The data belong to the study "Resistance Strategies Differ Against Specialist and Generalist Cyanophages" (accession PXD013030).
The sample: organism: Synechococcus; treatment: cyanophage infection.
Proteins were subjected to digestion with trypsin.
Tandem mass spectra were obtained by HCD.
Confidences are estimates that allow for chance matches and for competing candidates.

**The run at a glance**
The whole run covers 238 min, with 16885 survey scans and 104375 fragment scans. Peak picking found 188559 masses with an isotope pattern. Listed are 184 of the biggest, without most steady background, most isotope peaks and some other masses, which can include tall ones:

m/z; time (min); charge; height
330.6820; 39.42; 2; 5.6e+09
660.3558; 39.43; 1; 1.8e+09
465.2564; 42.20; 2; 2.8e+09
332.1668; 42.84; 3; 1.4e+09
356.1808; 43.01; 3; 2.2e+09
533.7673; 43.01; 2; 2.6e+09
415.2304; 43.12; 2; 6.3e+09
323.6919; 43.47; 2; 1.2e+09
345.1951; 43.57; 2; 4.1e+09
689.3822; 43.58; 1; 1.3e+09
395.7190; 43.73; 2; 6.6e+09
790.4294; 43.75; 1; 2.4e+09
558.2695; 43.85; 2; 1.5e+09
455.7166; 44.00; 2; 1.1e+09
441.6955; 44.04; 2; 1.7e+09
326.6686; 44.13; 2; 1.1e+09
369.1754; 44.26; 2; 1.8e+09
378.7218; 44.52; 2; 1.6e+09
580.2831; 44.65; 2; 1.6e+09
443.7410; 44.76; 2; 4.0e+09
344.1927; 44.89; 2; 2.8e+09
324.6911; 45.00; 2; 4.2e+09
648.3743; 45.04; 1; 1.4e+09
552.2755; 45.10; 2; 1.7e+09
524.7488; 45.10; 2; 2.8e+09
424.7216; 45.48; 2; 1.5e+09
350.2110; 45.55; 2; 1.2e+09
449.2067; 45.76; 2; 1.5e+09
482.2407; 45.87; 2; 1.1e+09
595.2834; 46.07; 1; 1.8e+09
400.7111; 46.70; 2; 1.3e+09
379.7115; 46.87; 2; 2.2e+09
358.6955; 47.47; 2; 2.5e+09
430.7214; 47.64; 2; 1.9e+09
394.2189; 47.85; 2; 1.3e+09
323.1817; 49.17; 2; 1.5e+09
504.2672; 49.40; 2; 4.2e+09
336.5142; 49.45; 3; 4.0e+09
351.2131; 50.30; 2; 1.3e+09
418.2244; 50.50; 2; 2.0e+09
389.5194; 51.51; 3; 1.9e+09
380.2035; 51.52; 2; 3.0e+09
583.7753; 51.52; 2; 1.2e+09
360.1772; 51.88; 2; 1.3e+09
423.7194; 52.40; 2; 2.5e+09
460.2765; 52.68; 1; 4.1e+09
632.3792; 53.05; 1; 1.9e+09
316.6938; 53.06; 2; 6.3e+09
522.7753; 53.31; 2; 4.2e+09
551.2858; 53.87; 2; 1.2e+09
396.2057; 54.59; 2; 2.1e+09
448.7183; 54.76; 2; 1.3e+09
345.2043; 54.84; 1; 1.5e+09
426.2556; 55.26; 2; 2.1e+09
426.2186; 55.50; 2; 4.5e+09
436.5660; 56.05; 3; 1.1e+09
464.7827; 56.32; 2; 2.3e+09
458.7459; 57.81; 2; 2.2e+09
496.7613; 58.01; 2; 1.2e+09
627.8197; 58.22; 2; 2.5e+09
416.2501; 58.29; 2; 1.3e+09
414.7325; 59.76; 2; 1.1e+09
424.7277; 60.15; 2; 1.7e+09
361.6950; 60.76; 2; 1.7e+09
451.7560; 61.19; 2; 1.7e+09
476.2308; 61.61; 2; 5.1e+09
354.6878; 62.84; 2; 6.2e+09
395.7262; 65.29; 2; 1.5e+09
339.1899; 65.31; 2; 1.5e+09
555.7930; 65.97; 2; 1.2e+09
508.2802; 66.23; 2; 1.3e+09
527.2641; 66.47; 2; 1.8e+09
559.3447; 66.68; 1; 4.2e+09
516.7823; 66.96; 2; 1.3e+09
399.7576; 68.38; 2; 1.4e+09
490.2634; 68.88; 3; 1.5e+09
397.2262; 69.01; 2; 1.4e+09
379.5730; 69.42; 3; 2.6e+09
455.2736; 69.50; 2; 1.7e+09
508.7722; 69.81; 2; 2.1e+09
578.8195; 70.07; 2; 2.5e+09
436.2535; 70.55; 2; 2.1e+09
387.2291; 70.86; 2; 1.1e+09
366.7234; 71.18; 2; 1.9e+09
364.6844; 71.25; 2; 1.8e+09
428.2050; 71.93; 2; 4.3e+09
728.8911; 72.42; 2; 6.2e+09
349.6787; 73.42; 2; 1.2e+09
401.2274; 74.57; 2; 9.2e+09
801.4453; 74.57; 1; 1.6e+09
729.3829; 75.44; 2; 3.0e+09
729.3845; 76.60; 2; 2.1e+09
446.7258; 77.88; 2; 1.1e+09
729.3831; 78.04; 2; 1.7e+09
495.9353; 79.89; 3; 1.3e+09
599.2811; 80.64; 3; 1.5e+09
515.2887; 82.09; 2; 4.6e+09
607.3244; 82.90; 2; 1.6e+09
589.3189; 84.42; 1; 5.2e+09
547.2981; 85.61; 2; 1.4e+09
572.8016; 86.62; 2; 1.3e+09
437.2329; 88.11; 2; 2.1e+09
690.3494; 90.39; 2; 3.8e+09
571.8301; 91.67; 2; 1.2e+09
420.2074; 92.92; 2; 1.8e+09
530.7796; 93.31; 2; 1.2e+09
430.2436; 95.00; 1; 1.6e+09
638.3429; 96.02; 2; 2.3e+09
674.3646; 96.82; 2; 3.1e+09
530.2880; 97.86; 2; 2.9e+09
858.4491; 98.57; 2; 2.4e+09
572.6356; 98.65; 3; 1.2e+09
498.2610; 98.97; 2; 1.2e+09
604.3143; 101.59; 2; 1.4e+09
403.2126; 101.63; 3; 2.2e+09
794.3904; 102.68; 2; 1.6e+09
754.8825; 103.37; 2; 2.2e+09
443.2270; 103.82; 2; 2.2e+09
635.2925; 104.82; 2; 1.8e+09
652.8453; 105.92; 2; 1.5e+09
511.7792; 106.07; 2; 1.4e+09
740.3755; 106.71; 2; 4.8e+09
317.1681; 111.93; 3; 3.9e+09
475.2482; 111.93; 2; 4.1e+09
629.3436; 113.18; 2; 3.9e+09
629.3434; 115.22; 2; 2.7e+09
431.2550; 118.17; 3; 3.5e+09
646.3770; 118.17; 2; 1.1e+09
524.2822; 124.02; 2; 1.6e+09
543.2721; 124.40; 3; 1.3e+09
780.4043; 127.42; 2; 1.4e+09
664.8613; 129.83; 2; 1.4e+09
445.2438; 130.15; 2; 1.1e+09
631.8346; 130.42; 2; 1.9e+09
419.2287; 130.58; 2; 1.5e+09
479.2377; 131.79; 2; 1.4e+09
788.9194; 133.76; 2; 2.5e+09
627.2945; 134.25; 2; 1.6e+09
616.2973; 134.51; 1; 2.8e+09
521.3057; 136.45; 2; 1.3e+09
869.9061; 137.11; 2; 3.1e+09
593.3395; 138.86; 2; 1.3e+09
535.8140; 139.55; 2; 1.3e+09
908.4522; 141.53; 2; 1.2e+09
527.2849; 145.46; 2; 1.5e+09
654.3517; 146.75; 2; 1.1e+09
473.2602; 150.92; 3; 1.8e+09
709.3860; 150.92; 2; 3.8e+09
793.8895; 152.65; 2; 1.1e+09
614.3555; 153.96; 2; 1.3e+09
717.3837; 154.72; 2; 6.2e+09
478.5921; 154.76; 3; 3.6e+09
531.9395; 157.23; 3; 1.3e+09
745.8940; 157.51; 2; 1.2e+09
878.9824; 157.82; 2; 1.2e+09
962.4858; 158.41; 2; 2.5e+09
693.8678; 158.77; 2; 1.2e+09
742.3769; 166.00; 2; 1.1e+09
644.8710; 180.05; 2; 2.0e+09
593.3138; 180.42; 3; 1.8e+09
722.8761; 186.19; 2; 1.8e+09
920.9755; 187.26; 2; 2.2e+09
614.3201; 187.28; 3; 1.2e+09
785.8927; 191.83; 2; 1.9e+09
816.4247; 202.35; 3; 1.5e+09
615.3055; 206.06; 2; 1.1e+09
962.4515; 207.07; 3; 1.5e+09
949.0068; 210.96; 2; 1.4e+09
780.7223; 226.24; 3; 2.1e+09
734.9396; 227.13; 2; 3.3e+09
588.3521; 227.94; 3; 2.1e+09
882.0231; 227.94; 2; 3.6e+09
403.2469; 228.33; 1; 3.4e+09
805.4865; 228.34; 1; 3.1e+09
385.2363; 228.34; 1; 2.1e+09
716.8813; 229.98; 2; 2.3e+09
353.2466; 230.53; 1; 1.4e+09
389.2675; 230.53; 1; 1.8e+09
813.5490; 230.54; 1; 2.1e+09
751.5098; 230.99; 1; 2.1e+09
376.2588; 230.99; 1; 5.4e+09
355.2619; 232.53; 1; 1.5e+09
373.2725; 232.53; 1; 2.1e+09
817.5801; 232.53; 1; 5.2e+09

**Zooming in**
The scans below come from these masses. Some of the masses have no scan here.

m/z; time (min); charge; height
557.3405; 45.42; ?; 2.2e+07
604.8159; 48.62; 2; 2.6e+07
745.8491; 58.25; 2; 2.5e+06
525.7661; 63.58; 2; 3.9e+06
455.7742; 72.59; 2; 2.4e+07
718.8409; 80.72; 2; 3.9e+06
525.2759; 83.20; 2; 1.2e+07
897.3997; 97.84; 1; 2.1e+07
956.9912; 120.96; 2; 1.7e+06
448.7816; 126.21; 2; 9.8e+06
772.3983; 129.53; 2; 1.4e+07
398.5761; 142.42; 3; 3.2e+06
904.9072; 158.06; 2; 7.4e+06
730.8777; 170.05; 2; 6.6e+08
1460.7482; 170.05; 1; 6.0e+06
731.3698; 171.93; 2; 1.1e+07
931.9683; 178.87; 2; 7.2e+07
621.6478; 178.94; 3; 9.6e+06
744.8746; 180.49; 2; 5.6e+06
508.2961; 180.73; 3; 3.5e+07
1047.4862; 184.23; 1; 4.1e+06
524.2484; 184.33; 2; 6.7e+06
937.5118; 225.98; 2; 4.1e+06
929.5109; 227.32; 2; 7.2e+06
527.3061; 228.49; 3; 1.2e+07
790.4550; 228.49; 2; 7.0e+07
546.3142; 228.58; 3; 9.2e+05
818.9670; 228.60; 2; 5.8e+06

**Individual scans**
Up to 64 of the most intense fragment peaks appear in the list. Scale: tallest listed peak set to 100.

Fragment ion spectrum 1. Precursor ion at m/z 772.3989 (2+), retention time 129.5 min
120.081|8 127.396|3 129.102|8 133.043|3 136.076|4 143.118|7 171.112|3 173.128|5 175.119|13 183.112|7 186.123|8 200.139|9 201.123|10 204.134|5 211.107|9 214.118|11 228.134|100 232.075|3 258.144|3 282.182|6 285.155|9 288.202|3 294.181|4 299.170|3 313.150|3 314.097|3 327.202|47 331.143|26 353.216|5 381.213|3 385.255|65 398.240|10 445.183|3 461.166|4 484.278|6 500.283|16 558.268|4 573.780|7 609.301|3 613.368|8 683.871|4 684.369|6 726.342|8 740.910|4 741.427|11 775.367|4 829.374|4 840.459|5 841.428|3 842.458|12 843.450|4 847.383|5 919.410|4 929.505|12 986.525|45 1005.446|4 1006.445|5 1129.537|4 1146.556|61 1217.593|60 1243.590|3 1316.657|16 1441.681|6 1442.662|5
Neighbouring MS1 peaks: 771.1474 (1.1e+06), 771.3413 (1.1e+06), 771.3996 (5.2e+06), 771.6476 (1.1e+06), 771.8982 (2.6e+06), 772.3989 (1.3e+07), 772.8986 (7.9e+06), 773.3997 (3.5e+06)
Match: INVAC[+57.0215]GSTQLDPLR
P(correct): 99%
Other possibilities: none
Peak assignments:
mz,ion
133.043,immonium C(cam)
143.118,VA-28 internal
171.112,VA internal
175.119,y1
186.123,NV-28 internal
200.139,a2
211.107,b2-17
214.118,NV internal
228.134,b2
232.075,AC[+57.0215] internal
285.155,NVA internal
288.202,y2
327.202,b3
331.143,VAC[+57.0215] internal
381.213,b4-17
385.255,y3
398.240,b4
445.183,NVAC[+57.0215] internal
500.283,y4
558.268,b5
573.780,y10(2+)
609.301,y11(2+)
613.368,y5
741.427,y6
929.505,y8
986.525,y9
1129.537,y10-17
1146.556,y10
1217.593,y11
1316.657,y12

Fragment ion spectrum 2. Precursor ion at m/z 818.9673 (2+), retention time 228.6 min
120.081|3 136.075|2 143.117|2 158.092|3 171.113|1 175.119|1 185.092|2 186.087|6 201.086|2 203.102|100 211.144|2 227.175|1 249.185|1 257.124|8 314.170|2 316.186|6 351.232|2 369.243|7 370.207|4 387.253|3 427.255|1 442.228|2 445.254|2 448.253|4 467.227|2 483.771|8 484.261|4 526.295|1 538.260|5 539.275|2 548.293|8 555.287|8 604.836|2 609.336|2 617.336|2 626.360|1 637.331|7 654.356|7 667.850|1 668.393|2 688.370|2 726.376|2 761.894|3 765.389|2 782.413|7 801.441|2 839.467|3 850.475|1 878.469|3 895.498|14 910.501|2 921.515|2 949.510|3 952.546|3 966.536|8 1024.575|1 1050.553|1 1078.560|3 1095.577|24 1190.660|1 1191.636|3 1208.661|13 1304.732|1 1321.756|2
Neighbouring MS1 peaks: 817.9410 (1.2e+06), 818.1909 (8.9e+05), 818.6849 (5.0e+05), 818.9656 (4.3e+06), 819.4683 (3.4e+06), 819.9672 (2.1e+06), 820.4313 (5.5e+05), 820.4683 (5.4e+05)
Match: no reliable match

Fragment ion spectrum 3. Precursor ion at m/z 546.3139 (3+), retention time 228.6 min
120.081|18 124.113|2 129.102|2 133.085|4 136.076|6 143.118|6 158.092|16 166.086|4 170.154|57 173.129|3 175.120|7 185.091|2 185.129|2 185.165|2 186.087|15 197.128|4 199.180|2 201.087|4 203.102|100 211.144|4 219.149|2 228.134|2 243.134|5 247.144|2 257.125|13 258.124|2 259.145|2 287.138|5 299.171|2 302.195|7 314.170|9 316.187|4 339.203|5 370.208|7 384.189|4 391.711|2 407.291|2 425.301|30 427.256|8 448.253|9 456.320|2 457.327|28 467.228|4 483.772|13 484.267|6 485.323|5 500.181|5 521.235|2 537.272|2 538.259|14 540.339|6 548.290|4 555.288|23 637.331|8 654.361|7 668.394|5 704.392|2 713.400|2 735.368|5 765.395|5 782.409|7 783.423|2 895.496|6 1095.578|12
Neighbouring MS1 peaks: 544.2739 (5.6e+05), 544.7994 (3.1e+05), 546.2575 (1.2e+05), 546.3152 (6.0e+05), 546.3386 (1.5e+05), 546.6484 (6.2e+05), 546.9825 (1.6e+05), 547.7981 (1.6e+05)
Match: [+57.0215]-GAALNAVQLAELLLPS
P(correct): 50%
Other possibilities: none
Peak assignments:
mz,ion
158.092,a2
185.091,y2-18
185.129,AL internal
186.087,b2
201.087,AE internal
203.102,y2
211.144,LP internal
228.134,LN internal
243.134,EL internal
257.125,b3
299.171,ALN internal
314.170,LAE internal
316.187,y3
370.208,b4
427.256,LAEL internal
467.228,b5-17
537.272,b6-18
538.259,b6-17
555.288,b6
637.331,b7-17
654.361,b7
765.395,b8-17
782.409,b8
895.496,b9
1095.578,b11

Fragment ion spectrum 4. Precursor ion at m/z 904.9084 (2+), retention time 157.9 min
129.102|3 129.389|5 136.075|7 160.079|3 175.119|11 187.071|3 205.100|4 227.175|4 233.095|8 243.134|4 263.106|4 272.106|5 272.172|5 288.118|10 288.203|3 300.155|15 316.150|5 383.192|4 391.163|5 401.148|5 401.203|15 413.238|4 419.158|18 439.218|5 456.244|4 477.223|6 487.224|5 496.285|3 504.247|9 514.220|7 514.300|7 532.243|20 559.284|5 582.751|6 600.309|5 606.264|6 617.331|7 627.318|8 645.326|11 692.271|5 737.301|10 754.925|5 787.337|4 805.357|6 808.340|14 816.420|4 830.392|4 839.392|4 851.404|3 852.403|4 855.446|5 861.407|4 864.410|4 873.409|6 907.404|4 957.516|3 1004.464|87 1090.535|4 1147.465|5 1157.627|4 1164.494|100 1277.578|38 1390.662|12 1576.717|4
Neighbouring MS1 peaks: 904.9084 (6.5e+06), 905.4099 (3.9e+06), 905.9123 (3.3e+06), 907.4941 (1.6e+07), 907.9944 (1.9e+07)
Match: MTGELIC[+57.0215]PVAMENGMR
P(correct): 99%
Other possibilities: none
Peak assignments:
mz,ion
175.119,y1
187.071,GE internal
205.100,a2
227.175,LI internal
233.095,b2
243.134,EL internal
272.106,b3-18
288.118,TGE internal
300.155,GEL internal
391.163,a4
401.148,b4-18
401.203,TGEL internal
413.238,GELI internal
419.158,b4
477.223,y4
504.247,a5
532.243,b5
582.751,y10(2+)
606.264,y5
617.331,a6
627.318,b6-18
645.326,b6
737.301,y6
805.357,b7
808.340,y7
830.392,y15-18(2+)
839.392,y15(2+)
907.404,y8
1004.464,y9
1147.465,y10-17
1164.494,y10
1277.578,y11
1390.662,y12
1576.717,y14

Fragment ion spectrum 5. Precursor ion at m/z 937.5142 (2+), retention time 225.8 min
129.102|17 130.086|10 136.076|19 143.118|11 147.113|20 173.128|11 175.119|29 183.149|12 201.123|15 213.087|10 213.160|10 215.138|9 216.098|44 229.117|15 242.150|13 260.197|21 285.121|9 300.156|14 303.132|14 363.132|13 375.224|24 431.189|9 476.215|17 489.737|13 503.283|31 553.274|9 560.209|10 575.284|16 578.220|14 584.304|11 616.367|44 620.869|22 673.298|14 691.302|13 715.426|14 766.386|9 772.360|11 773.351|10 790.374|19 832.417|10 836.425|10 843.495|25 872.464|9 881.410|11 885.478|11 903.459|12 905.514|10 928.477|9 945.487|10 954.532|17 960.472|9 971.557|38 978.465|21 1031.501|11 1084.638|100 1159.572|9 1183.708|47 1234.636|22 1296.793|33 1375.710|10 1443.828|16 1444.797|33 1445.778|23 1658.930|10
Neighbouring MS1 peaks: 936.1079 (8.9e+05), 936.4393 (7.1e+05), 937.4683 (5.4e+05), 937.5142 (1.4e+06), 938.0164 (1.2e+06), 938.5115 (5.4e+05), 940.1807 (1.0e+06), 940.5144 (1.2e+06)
Match: SQSQM[+15.9949]LVLQQVLQDLK
P(correct): 90%
Other possibilities: none
Peak assignments:
mz,ion
129.102,y1-18
130.086,y1-17
147.113,y1
201.123,DL-28 internal
213.160,LV internal
216.098,b2
229.117,DL internal
242.150,LQ internal
260.197,y2
285.121,b3-18
303.132,b3
363.132,SQM[+15.9949] internal
375.224,y3
431.189,b4
476.215,SQM[+15.9949]L internal
503.283,y4
560.209,b5-18
578.220,b5
616.367,y5
673.298,b6-18
691.302,b6
715.426,y6
772.360,b7-18
773.351,b7-17
790.374,b7
843.495,y7
885.478,y15-17(2+)
903.459,b8
905.514,parent-64(2+)
954.532,y8-17
971.557,y8
1084.638,y9
1159.572,b10
1183.708,y10
1296.793,y11
1443.828,y12
1658.930,y14

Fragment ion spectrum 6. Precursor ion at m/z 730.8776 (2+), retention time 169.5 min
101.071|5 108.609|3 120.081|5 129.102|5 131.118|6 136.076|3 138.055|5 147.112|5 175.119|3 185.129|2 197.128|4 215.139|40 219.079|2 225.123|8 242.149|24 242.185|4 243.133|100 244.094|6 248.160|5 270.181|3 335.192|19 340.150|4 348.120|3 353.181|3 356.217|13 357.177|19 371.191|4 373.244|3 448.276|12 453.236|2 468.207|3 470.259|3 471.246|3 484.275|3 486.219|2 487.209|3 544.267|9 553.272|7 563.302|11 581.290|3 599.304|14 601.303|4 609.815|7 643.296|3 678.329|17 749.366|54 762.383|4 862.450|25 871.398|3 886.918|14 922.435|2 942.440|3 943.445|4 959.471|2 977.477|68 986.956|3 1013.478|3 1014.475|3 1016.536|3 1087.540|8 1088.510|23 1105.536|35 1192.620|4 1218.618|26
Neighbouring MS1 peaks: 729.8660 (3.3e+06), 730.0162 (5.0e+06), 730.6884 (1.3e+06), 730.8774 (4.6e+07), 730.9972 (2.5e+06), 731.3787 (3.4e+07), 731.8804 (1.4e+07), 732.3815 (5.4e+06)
Match: LEIQDIADDISTK
P(correct): 99%
Other possibilities: none
Peak assignments:
mz,ion
101.071,immonium Q
129.102,y1-18
147.112,y1
185.129,IA internal
215.139,a2
225.123,b2-18
242.149,IQ internal
243.133,b2
244.094,QD internal
248.160,y2
335.192,y3
353.181,EIQ-18 internal
356.217,b3
357.177,IQD internal
371.191,EIQ internal
448.276,y4
470.259,IQDI internal
484.275,b4
486.219,EIQD internal
544.267,y10-18(2+)
553.272,y10(2+)
563.302,y5
581.290,b5-18
599.304,b5
601.303,y11-17(2+)
609.815,y11(2+)
678.329,y6
749.366,y7
862.450,y8
959.471,y9-18
977.477,y9
1013.478,b9
1014.475,b9 13C
1088.510,y10-17
1105.536,y10
1218.618,y11

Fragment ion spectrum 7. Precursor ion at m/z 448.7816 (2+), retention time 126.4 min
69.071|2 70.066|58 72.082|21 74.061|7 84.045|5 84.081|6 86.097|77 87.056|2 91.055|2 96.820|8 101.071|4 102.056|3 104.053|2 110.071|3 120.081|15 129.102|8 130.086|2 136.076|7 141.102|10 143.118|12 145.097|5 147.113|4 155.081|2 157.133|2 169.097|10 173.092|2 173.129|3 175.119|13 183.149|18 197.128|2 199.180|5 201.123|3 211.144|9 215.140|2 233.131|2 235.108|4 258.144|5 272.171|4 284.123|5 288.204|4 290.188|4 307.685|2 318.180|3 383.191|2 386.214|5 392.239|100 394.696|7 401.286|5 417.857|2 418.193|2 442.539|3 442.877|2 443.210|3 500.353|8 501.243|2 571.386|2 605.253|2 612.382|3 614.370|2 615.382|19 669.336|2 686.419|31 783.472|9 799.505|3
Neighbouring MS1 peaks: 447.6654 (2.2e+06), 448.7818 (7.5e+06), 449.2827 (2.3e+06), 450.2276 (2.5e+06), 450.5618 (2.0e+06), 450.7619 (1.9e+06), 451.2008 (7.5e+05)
Match: LPADVLLR
P(correct): 99%
Other possibilities: none
Peak assignments:
mz,ion
70.066,immonium P
72.082,immonium V
86.097,immonium L/I
141.102,PA-28 internal
169.097,PA internal
175.119,y1
183.149,a2
211.144,b2
284.123,PAD internal
288.204,y2
383.191,PADV internal
392.239,y7(2+)
401.286,y3
500.353,y4
615.382,y5
686.419,y6
783.472,y7

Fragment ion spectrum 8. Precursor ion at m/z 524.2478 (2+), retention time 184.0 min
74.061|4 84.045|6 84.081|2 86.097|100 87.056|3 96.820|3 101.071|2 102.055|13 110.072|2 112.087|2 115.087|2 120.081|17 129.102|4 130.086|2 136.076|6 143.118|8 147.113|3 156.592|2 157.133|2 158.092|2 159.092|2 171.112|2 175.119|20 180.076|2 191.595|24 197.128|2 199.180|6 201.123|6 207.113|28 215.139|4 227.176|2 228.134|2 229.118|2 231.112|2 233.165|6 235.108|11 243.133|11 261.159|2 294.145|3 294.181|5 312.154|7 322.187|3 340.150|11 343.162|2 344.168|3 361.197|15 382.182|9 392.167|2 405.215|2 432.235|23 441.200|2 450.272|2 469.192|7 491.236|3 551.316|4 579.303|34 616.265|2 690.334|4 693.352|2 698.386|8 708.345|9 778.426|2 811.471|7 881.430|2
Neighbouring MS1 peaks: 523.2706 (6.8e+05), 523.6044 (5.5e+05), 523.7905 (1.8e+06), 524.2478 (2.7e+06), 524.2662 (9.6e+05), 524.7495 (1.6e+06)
Match: [-17.0265]-QDLEFAWR
P(correct): 99%
Other possibilities: none
Peak assignments:
mz,ion
84.045,a1
86.097,immonium L/I
101.071,immonium Q
102.055,immonium E
112.087,immonium R-17
120.081,immonium F
158.092,y1-17
159.092,immonium W
175.119,y1
201.123,DL-28 internal
215.139,LE-28 internal
229.118,DL internal
243.133,LE internal
312.154,a3
340.150,b3
344.168,y2-17
361.197,y2
432.235,y3
441.200,a4
469.192,b4
579.303,y4
616.265,b5
690.334,y5-18
708.345,y5
Further peaks fit a co-eluting peptide: SFIFTGVFK (2+), giving y1 147.113, b2 235.108, y2 294.181, y4 450.272, y5 551.316, y6 698.386, y7 811.471

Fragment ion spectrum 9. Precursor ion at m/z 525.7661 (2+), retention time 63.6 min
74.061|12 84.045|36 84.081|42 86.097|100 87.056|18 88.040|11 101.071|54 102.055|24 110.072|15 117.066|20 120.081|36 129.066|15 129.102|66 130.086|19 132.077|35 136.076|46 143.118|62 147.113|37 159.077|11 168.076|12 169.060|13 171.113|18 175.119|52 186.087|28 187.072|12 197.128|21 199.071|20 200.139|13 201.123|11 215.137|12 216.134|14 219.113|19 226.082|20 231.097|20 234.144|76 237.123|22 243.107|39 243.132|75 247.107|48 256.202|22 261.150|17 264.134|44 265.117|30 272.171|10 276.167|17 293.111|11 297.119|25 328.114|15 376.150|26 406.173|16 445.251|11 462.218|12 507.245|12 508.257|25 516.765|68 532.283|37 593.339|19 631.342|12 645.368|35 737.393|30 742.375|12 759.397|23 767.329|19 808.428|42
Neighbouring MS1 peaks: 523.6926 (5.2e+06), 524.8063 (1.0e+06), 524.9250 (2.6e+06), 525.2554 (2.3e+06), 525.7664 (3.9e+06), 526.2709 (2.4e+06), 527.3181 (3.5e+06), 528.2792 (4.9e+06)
Match: NQYLSAAQR
P(correct): 90%
Other possibilities: none
Peak assignments:
mz,ion
84.045,immonium Q-17
86.097,immonium L/I
87.056,a1
101.071,immonium Q
136.076,immonium Y
175.119,y1
226.082,b2-17
243.107,b2
406.173,b3
445.251,y4
516.765,parent-18(2+)
532.283,y5
645.368,y6
808.428,y7

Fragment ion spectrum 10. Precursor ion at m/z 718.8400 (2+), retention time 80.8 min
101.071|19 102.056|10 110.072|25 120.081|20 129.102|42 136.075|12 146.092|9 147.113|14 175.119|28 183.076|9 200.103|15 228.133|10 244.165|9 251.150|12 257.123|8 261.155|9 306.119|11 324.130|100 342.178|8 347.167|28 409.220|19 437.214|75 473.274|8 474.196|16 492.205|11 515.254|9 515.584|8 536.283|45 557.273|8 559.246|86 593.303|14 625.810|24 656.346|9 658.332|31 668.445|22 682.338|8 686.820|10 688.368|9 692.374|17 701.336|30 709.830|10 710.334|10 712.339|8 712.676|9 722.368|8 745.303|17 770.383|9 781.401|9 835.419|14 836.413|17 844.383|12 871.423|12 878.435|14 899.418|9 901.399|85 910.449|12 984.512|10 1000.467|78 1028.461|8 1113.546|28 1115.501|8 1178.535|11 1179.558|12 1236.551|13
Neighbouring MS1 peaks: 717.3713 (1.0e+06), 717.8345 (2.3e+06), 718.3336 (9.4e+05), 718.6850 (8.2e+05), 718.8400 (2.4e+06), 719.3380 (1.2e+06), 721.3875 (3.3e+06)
Match: DAHLVGVADPDGDR
P(correct): 99%
Other possibilities: none
Peak assignments:
mz,ion
110.072,immonium H
175.119,y1
228.133,GVA internal
251.150,HL internal
306.119,b3-18
324.130,b3
347.167,y3
409.220,a4
437.214,b4
536.283,b5
559.246,y5
593.303,b6
625.810,y12(2+)
692.374,b7
709.830,parent-18(2+)
710.334,parent-17(2+)
745.303,y7
844.383,y8
878.435,b9
901.399,y9
1000.467,y10
1113.546,y11

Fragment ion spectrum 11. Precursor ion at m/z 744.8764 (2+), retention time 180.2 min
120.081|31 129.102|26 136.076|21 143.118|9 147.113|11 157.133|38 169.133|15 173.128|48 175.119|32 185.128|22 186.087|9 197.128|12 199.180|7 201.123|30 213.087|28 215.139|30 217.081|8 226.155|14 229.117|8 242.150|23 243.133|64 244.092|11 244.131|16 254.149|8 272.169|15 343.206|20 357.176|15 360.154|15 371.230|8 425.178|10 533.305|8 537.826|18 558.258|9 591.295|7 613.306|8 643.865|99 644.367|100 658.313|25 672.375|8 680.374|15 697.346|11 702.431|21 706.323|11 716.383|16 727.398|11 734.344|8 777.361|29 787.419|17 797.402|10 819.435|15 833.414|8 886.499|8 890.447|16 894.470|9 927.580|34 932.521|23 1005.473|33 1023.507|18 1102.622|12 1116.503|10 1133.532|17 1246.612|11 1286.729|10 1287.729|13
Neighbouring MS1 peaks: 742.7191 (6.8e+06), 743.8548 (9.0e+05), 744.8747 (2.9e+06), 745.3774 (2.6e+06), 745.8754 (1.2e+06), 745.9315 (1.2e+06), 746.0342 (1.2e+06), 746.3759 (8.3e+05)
Compared with scan 6, the neutral mass is about 28.00 Da heavier. Shared peaks include scan 6's b2 and y1. Moved by the same mass: scan 6's y5 to 591.295, y6 to 706.323, y7 to 777.361, y8 to 890.447, y9 to 1005.473.
Match: LEIQDIADDIS[+27.9949]TK
P(correct): 55%
Other possibilities: LEIQDIADDIST[+27.9949]K 35%
The peaks do not settle the modification site.
Peak assignments under the best match:
mz,ion
129.102,y1-18
147.113,y1
215.139,a2
243.133,b2
558.258,y10-18(2+)
591.295,y5
706.323,y6
777.361,y7
890.447,y8
1005.473,y9
1116.503,y10-17
1133.532,y10
1246.612,y11

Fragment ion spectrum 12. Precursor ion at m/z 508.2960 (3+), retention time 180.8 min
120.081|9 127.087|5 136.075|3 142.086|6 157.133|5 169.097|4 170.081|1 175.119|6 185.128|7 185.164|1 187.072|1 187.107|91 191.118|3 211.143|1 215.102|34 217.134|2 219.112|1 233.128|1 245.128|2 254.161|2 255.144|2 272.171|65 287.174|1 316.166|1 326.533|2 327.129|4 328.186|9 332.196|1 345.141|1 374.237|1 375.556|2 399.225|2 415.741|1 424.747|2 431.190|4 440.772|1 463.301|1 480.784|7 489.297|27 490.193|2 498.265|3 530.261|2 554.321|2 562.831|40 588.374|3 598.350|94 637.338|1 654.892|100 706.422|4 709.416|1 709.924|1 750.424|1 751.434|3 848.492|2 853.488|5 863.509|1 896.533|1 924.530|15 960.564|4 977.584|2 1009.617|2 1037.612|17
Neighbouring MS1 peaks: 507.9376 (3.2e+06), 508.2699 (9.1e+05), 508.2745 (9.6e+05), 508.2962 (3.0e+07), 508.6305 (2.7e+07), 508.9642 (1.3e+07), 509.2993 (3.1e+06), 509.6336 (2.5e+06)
Match: DVIAFPLLRPEPR
P(correct): 99%
Other possibilities: none
Peak assignments:
mz,ion
120.081,immonium F
157.133,IA-28 internal
175.119,y1
185.128,IA internal
187.107,a2
191.118,AF-28 internal
211.143,PL internal
215.102,b2
217.134,FP-28 internal
219.112,AF internal
245.128,FP internal
254.161,y2-18
255.144,y2-17
272.171,y2
316.166,AFP internal
328.186,b3
332.196,IAF internal
399.225,b4
440.772,y7(2+)
480.784,y8-17(2+)
489.297,y8(2+)
498.265,y4
554.321,y9-17(2+)
562.831,y9(2+)
598.350,y10(2+)
637.338,y5-17
654.892,y11(2+)
706.422,PLLRPE internal
750.424,y6-17
863.509,y7-17
960.564,y8-17
977.584,y8

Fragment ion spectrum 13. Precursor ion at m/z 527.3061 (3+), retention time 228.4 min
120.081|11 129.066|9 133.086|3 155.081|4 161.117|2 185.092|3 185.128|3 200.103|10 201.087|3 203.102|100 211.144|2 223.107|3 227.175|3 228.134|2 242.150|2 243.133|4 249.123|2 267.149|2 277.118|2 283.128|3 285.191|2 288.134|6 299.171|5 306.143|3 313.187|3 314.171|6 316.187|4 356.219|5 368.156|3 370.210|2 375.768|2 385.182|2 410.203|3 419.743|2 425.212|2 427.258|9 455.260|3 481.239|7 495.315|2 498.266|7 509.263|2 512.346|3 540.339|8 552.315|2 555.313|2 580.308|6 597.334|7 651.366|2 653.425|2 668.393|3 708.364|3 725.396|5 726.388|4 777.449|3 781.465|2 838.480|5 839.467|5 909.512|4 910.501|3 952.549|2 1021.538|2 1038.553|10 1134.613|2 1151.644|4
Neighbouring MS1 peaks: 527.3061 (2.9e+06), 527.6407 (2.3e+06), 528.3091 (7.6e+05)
Match: GAALNAVQLAELLLPS
P(correct): 99%
Other possibilities: none
Peak assignments:
mz,ion
129.066,b2
185.092,y2-18
185.128,AL internal
200.103,b3
201.087,AE internal
203.102,y2
211.144,LP internal
227.175,LL internal
228.134,LN internal
242.150,QL internal
243.133,EL internal
285.191,a4
299.171,ALN internal
313.187,b4
314.171,LAE internal
316.187,y3
356.219,ELL internal
370.210,AALN internal
410.203,b5-17
427.258,LAEL internal
481.239,b6-17
498.266,b6
580.308,b7-17
597.334,b7
708.364,b8-17
725.396,b8
838.480,b9
909.512,b10
1021.538,b11-17
1038.553,b11
1134.613,b12-17
1151.644,b12

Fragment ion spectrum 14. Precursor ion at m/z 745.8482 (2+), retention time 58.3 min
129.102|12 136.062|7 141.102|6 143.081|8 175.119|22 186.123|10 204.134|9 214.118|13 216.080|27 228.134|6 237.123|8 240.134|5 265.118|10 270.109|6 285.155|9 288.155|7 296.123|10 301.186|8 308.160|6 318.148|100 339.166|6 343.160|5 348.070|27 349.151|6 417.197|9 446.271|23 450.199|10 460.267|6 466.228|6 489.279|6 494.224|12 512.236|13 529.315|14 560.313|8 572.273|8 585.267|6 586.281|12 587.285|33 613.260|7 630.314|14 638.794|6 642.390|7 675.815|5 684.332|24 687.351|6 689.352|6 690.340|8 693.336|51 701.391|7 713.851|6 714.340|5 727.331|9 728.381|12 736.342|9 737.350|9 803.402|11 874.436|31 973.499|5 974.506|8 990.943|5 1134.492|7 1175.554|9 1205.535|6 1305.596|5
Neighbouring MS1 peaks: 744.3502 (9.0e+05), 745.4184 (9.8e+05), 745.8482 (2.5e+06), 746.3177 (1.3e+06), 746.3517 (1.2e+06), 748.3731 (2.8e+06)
Match: AAAAADDM[+15.9949]DLPKER selected as M+1
P(correct): 80%
Other possibilities: none
Peak assignments:
mz,ion
143.081,b2
175.119,y1
186.123,a3
214.118,b3
285.155,b4
529.315,y4
585.267,b12-17(2+)
638.794,y11(2+)
642.390,y5
736.342,parent-18(2+)
1134.492,y9
1205.535,y10

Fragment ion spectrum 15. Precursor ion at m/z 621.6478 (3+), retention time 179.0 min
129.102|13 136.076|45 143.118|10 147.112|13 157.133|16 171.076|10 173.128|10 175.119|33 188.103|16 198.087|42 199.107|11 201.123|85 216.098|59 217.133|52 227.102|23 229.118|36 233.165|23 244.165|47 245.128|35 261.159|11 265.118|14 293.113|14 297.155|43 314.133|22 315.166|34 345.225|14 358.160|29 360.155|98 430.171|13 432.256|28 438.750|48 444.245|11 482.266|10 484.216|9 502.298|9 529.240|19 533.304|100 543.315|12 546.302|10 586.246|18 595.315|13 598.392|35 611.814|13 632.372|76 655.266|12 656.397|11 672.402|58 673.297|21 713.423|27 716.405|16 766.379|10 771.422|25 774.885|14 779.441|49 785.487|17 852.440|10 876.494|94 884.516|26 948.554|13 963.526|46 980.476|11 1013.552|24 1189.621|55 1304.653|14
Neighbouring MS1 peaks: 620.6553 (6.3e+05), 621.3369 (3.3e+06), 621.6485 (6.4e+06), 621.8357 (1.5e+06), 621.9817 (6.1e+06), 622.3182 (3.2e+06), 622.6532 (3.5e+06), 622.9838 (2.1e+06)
Match: NTVPFDPESPFVTSGLR
P(correct): 99%
Other possibilities: none
Peak assignments:
mz,ion
173.128,TV-28 internal
175.119,y1
188.103,a2
198.087,b2-18
199.107,PE-28 internal
201.123,TV internal
216.098,b2
217.133,PF-28 internal
227.102,PE internal
245.128,PF internal
297.155,b3-18
314.133,PES internal
315.166,b3
345.225,y3
360.155,PFD internal
432.256,y4
438.750,y8(2+)
482.266,y9(2+)
533.304,y5
595.315,y11(2+)
632.372,y6
766.379,y14-17(2+)
774.885,y14(2+)
779.441,y7
876.494,y8
963.526,y9
1189.621,y11
1304.653,y12

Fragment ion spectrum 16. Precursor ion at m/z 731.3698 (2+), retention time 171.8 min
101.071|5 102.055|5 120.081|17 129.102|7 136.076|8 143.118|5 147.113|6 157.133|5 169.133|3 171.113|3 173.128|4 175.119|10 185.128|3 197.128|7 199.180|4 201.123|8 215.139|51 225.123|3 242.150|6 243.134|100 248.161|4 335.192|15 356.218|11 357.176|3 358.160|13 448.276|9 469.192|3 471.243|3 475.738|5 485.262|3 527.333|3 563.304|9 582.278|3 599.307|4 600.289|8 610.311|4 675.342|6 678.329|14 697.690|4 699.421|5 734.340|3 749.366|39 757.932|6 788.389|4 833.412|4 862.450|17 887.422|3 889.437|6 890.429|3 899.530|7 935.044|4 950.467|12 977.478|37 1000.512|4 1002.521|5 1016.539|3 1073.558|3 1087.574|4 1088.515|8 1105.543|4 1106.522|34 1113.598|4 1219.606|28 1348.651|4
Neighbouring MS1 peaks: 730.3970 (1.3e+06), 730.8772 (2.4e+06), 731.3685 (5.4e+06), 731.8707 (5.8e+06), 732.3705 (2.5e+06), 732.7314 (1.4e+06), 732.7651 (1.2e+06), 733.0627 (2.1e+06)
Relative to scan 6, the neutral mass is about 0.98 Da heavier. Shared peaks include scan 6's y2, y3, y4, y5, y6, y7, y8 and y9. Shifted by that mass, divided by the ion's charge: scan 6's b4 to 485.262, b5 to 600.289, y10 to 1106.522, y11 to 1219.606, y11(2+) to 610.311.
Match: LEIQ[+0.9840]DIADDISTK
P(correct): 99%
Other possibilities: none
Peak assignments:
mz,ion
102.055,immonium E
129.102,y1-18
147.113,y1
157.133,IA-28 internal
173.128,IS-28 internal
185.128,IA internal
201.123,IS internal
215.139,a2
225.123,b2-18
243.134,b2
248.161,y2
335.192,y3
356.218,b3
358.160,IQ[+0.9840]D internal
448.276,y4
471.243,IQ[+0.9840]DI internal
485.262,b4
563.304,y5
582.278,b5-18
600.289,b5
610.311,y11(2+)
678.329,y6
749.366,y7
862.450,y8
977.478,y9
1088.515,y10-18
1106.522,y10
1219.606,y11
1348.651,y12

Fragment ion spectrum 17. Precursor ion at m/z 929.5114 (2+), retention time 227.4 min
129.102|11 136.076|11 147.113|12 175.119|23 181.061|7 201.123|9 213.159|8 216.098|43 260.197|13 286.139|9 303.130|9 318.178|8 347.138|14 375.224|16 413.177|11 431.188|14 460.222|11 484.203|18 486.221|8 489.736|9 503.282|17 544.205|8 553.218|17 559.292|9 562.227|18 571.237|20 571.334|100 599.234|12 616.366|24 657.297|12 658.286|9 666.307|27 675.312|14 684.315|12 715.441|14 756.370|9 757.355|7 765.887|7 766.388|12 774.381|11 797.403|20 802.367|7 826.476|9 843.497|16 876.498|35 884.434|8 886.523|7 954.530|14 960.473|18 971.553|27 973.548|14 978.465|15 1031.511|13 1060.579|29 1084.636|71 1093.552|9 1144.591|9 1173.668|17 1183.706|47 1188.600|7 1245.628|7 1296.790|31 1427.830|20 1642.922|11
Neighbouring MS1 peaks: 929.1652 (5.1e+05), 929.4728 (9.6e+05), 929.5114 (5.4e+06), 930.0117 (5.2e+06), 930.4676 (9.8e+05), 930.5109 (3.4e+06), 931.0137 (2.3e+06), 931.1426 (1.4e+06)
Compared with scan 5, the neutral mass is about 16.01 Da lighter. Shared peaks include that scan's y4, y5, y6, y7, y8, y9, y10 and y11. Moved by the same mass: scan 5's b5 to 562.227, b6 to 675.312, b7 to 774.381, y12 to 1427.830, y14 to 1642.922.
Match: SQSQMLVLQQVLQDLK
P(correct): 99%
Other possibilities: none
Peak assignments:
mz,ion
129.102,y1-18
147.113,y1
213.159,LV internal
216.098,b2
260.197,y2
303.130,b3
347.138,SQM internal
375.224,y3
413.177,b4-18
431.188,b4
460.222,SQML internal
503.282,y4
562.227,b5
616.366,y5
657.297,b6-18
658.286,b6-17
675.312,b6
715.441,y6
756.370,b7-18
757.355,b7-17
774.381,b7
843.497,y7
954.530,y8-17
971.553,y8
1084.636,y9
1183.706,y10
1296.790,y11
1427.830,y12
1642.922,y14

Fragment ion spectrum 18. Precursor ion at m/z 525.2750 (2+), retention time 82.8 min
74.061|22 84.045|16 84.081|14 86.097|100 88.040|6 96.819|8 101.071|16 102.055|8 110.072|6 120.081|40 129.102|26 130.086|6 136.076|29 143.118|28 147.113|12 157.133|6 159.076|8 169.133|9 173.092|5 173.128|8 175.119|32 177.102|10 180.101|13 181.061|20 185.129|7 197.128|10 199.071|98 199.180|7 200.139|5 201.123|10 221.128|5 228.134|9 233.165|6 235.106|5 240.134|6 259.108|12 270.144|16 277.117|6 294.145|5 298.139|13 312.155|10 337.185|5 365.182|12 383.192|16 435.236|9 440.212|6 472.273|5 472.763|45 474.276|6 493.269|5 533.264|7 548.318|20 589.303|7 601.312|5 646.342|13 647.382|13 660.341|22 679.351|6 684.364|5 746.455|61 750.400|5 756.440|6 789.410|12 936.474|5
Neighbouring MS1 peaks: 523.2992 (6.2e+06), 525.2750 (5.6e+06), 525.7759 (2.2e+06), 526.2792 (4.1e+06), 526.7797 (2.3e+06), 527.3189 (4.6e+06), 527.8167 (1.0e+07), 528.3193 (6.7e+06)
Match: unidentified

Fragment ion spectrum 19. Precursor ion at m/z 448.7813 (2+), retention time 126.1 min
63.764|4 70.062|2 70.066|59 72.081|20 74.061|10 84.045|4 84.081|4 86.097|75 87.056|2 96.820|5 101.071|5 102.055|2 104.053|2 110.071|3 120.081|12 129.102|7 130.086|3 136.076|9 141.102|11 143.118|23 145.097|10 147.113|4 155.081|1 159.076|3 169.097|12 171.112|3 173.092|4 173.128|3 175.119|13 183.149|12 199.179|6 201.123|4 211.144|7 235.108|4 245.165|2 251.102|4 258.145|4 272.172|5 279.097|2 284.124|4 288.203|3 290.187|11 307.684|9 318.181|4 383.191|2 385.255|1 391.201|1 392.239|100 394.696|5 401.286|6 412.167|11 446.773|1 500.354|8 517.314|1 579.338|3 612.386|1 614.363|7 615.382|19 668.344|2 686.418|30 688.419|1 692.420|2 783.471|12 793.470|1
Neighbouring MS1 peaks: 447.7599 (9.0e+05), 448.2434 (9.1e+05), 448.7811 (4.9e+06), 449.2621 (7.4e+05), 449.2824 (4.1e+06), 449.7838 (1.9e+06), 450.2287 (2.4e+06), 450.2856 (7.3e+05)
The same precursor as scan 7 and at about the same time. Shared peaks include that scan's y1, y2, y3, y4, y5, y6, y7 and y7(2+).
Match: LPADVLLR
P(correct): 99%
Other possibilities: none
Peak assignments:
mz,ion
70.066,immonium P
72.081,immonium V
86.097,immonium L/I
141.102,PA-28 internal
169.097,PA internal
175.119,y1
183.149,a2
211.144,b2
284.124,PAD internal
288.203,y2
383.191,PADV internal
392.239,y7(2+)
401.286,y3
500.354,y4
615.382,y5
686.418,y6
783.471,y7

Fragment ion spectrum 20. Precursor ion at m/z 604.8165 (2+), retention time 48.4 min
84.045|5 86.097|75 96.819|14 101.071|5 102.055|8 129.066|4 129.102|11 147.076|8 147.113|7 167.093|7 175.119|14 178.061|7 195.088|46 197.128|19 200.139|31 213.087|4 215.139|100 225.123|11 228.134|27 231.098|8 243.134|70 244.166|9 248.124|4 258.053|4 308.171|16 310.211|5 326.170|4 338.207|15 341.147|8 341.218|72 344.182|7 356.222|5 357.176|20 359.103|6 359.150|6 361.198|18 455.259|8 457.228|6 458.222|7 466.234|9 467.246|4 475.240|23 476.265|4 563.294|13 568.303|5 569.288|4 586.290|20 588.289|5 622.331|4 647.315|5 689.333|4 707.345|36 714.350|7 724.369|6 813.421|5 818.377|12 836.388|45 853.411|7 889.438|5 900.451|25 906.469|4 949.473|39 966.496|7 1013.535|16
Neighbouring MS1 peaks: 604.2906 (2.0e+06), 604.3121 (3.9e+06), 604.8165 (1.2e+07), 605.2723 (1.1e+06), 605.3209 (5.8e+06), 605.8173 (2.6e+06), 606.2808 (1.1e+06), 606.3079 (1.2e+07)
Match: GHISVQPQGER selected as M+1
P(correct): 99%
Other possibilities: none
Peak assignments:
mz,ion
84.045,immonium E-18
86.097,immonium L/I
101.071,immonium Q
102.055,immonium E
167.093,a2
175.119,y1
195.088,b2
308.171,b3
476.265,b5-18
586.290,y5
622.331,b6
714.350,y6
813.421,y7
900.451,y8
1013.535,y9

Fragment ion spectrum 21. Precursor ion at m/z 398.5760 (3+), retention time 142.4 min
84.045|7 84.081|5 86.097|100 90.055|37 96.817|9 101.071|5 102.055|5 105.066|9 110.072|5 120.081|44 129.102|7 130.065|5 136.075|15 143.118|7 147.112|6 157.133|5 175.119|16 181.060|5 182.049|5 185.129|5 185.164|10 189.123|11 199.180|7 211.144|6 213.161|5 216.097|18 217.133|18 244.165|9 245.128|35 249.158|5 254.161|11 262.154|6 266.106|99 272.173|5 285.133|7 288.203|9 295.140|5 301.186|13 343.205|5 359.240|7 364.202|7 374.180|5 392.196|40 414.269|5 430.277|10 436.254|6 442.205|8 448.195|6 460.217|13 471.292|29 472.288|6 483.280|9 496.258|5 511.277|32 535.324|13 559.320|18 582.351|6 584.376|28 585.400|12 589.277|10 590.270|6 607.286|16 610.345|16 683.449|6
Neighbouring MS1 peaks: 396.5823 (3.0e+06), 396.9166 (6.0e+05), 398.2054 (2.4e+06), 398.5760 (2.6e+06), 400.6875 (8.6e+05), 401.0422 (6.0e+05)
Match: RPWAVLGLGPK
P(correct): 99%
Other possibilities: none
Peak assignments:
mz,ion
84.081,immonium K-17
86.097,immonium L/I
129.102,y1-18
147.112,y1
244.165,y2
254.161,b2
301.186,y3
414.269,y4
471.292,y5
483.280,a4
511.277,b4
582.351,a5
584.376,y6
610.345,b5
683.449,y7

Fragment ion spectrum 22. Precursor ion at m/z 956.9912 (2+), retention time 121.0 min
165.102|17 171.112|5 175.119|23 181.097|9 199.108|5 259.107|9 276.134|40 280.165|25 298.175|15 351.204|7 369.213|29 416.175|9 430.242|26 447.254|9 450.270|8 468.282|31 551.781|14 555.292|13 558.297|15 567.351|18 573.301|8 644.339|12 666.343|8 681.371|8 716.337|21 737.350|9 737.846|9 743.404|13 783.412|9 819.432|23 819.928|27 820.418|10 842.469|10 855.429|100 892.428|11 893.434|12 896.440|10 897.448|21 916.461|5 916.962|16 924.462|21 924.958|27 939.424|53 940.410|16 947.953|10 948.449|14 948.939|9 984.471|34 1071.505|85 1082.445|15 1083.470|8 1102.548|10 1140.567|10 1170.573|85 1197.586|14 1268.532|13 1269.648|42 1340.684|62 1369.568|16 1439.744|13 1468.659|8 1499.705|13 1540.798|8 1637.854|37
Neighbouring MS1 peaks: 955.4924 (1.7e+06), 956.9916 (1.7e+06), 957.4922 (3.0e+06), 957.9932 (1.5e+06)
Match: FQPTVAVVSEPAEQPASR
P(correct): 99%
Other possibilities: none
Peak assignments:
mz,ion
171.112,VA internal
175.119,y1
181.097,PT-18 internal
199.108,PT internal
259.107,b2-17
276.134,b2
280.165,PTV-18 internal
298.175,PTV internal
369.213,PTVA internal
430.242,y4
468.282,PTVAV internal
555.292,b5-18
558.297,y5
567.351,PTVAVV internal
573.301,b5
644.339,b6
743.404,b7
819.432,y16(2+)
819.928,y16(2+) 13C
842.469,b8
855.429,y8
984.471,y9
1071.505,y10
1170.573,y11
1269.648,y12
1340.684,y13
1439.744,y14
1540.798,y15
1637.854,y16

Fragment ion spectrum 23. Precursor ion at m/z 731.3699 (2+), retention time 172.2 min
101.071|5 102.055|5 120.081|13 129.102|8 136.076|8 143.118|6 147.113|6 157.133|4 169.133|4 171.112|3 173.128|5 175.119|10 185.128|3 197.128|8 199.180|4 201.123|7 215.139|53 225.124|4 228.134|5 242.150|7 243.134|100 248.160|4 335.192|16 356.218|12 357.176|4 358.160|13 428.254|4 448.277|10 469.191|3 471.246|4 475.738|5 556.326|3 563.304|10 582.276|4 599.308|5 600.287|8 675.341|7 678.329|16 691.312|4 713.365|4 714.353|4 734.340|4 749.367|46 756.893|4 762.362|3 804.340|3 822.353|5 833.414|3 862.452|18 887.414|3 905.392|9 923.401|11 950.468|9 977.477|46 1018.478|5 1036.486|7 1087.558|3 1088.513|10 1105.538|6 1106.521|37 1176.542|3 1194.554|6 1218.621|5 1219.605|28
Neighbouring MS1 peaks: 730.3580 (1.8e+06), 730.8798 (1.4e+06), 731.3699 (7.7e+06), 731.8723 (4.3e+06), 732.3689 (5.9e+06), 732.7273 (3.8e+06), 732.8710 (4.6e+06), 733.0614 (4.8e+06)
Same precursor as scan 16 and at about the same time. Recurring here: scan 16's y4, y5, y6, y7, y8, y9, y10 and y11.
Match: LEIQ[+0.9840]DIADDISTK
P(correct): 99%
Other possibilities: none
Peak assignments:
mz,ion
102.055,immonium E
129.102,y1-18
147.113,y1
157.133,IA-28 internal
173.128,IS-28 internal
185.128,IA internal
201.123,IS internal
215.139,a2
225.124,b2-18
243.134,b2
248.160,y2
335.192,y3
356.218,b3
358.160,IQ[+0.9840]D internal
448.277,y4
471.246,IQ[+0.9840]DI internal
563.304,y5
582.276,b5-18
600.287,b5
678.329,y6
713.365,b6
749.367,y7
862.452,y8
977.477,y9
1088.513,y10-18
1106.521,y10
1219.605,y11

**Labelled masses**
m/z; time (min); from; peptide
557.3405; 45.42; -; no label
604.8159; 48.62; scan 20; GHISVQPQGER selected as M+1
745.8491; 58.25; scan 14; AAAAADDM[+15.9949]DLPKER selected as M+1 (uncertain)
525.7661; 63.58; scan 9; NQYLSAAQR
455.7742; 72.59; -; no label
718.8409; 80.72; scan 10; DAHLVGVADPDGDR
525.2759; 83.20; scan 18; no label
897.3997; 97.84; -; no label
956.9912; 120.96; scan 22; FQPTVAVVSEPAEQPASR
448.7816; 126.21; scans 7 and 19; LPADVLLR
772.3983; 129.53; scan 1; INVAC[+57.0215]GSTQLDPLR
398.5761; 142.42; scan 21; RPWAVLGLGPK
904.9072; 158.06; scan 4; MTGELIC[+57.0215]PVAMENGMR
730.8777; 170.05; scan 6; LEIQDIADDISTK
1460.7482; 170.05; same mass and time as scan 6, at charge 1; LEIQDIADDISTK
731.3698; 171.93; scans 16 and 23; LEIQ[+0.9840]DIADDISTK
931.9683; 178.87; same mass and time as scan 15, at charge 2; NTVPFDPESPFVTSGLR
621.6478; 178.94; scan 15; NTVPFDPESPFVTSGLR
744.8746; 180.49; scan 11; LEIQDIADDIS[+27.9949]TK (site uncertain)
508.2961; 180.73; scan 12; DVIAFPLLRPEPR
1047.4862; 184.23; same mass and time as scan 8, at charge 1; [-17.0265]-QDLEFAWR
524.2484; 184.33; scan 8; [-17.0265]-QDLEFAWR
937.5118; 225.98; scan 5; SQSQM[+15.9949]LVLQQVLQDLK
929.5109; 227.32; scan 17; SQSQMLVLQQVLQDLK
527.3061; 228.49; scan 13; GAALNAVQLAELLLPS
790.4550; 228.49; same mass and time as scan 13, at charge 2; GAALNAVQLAELLLPS
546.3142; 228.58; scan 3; [+57.0215]-GAALNAVQLAELLLPS (uncertain)
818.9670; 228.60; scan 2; no label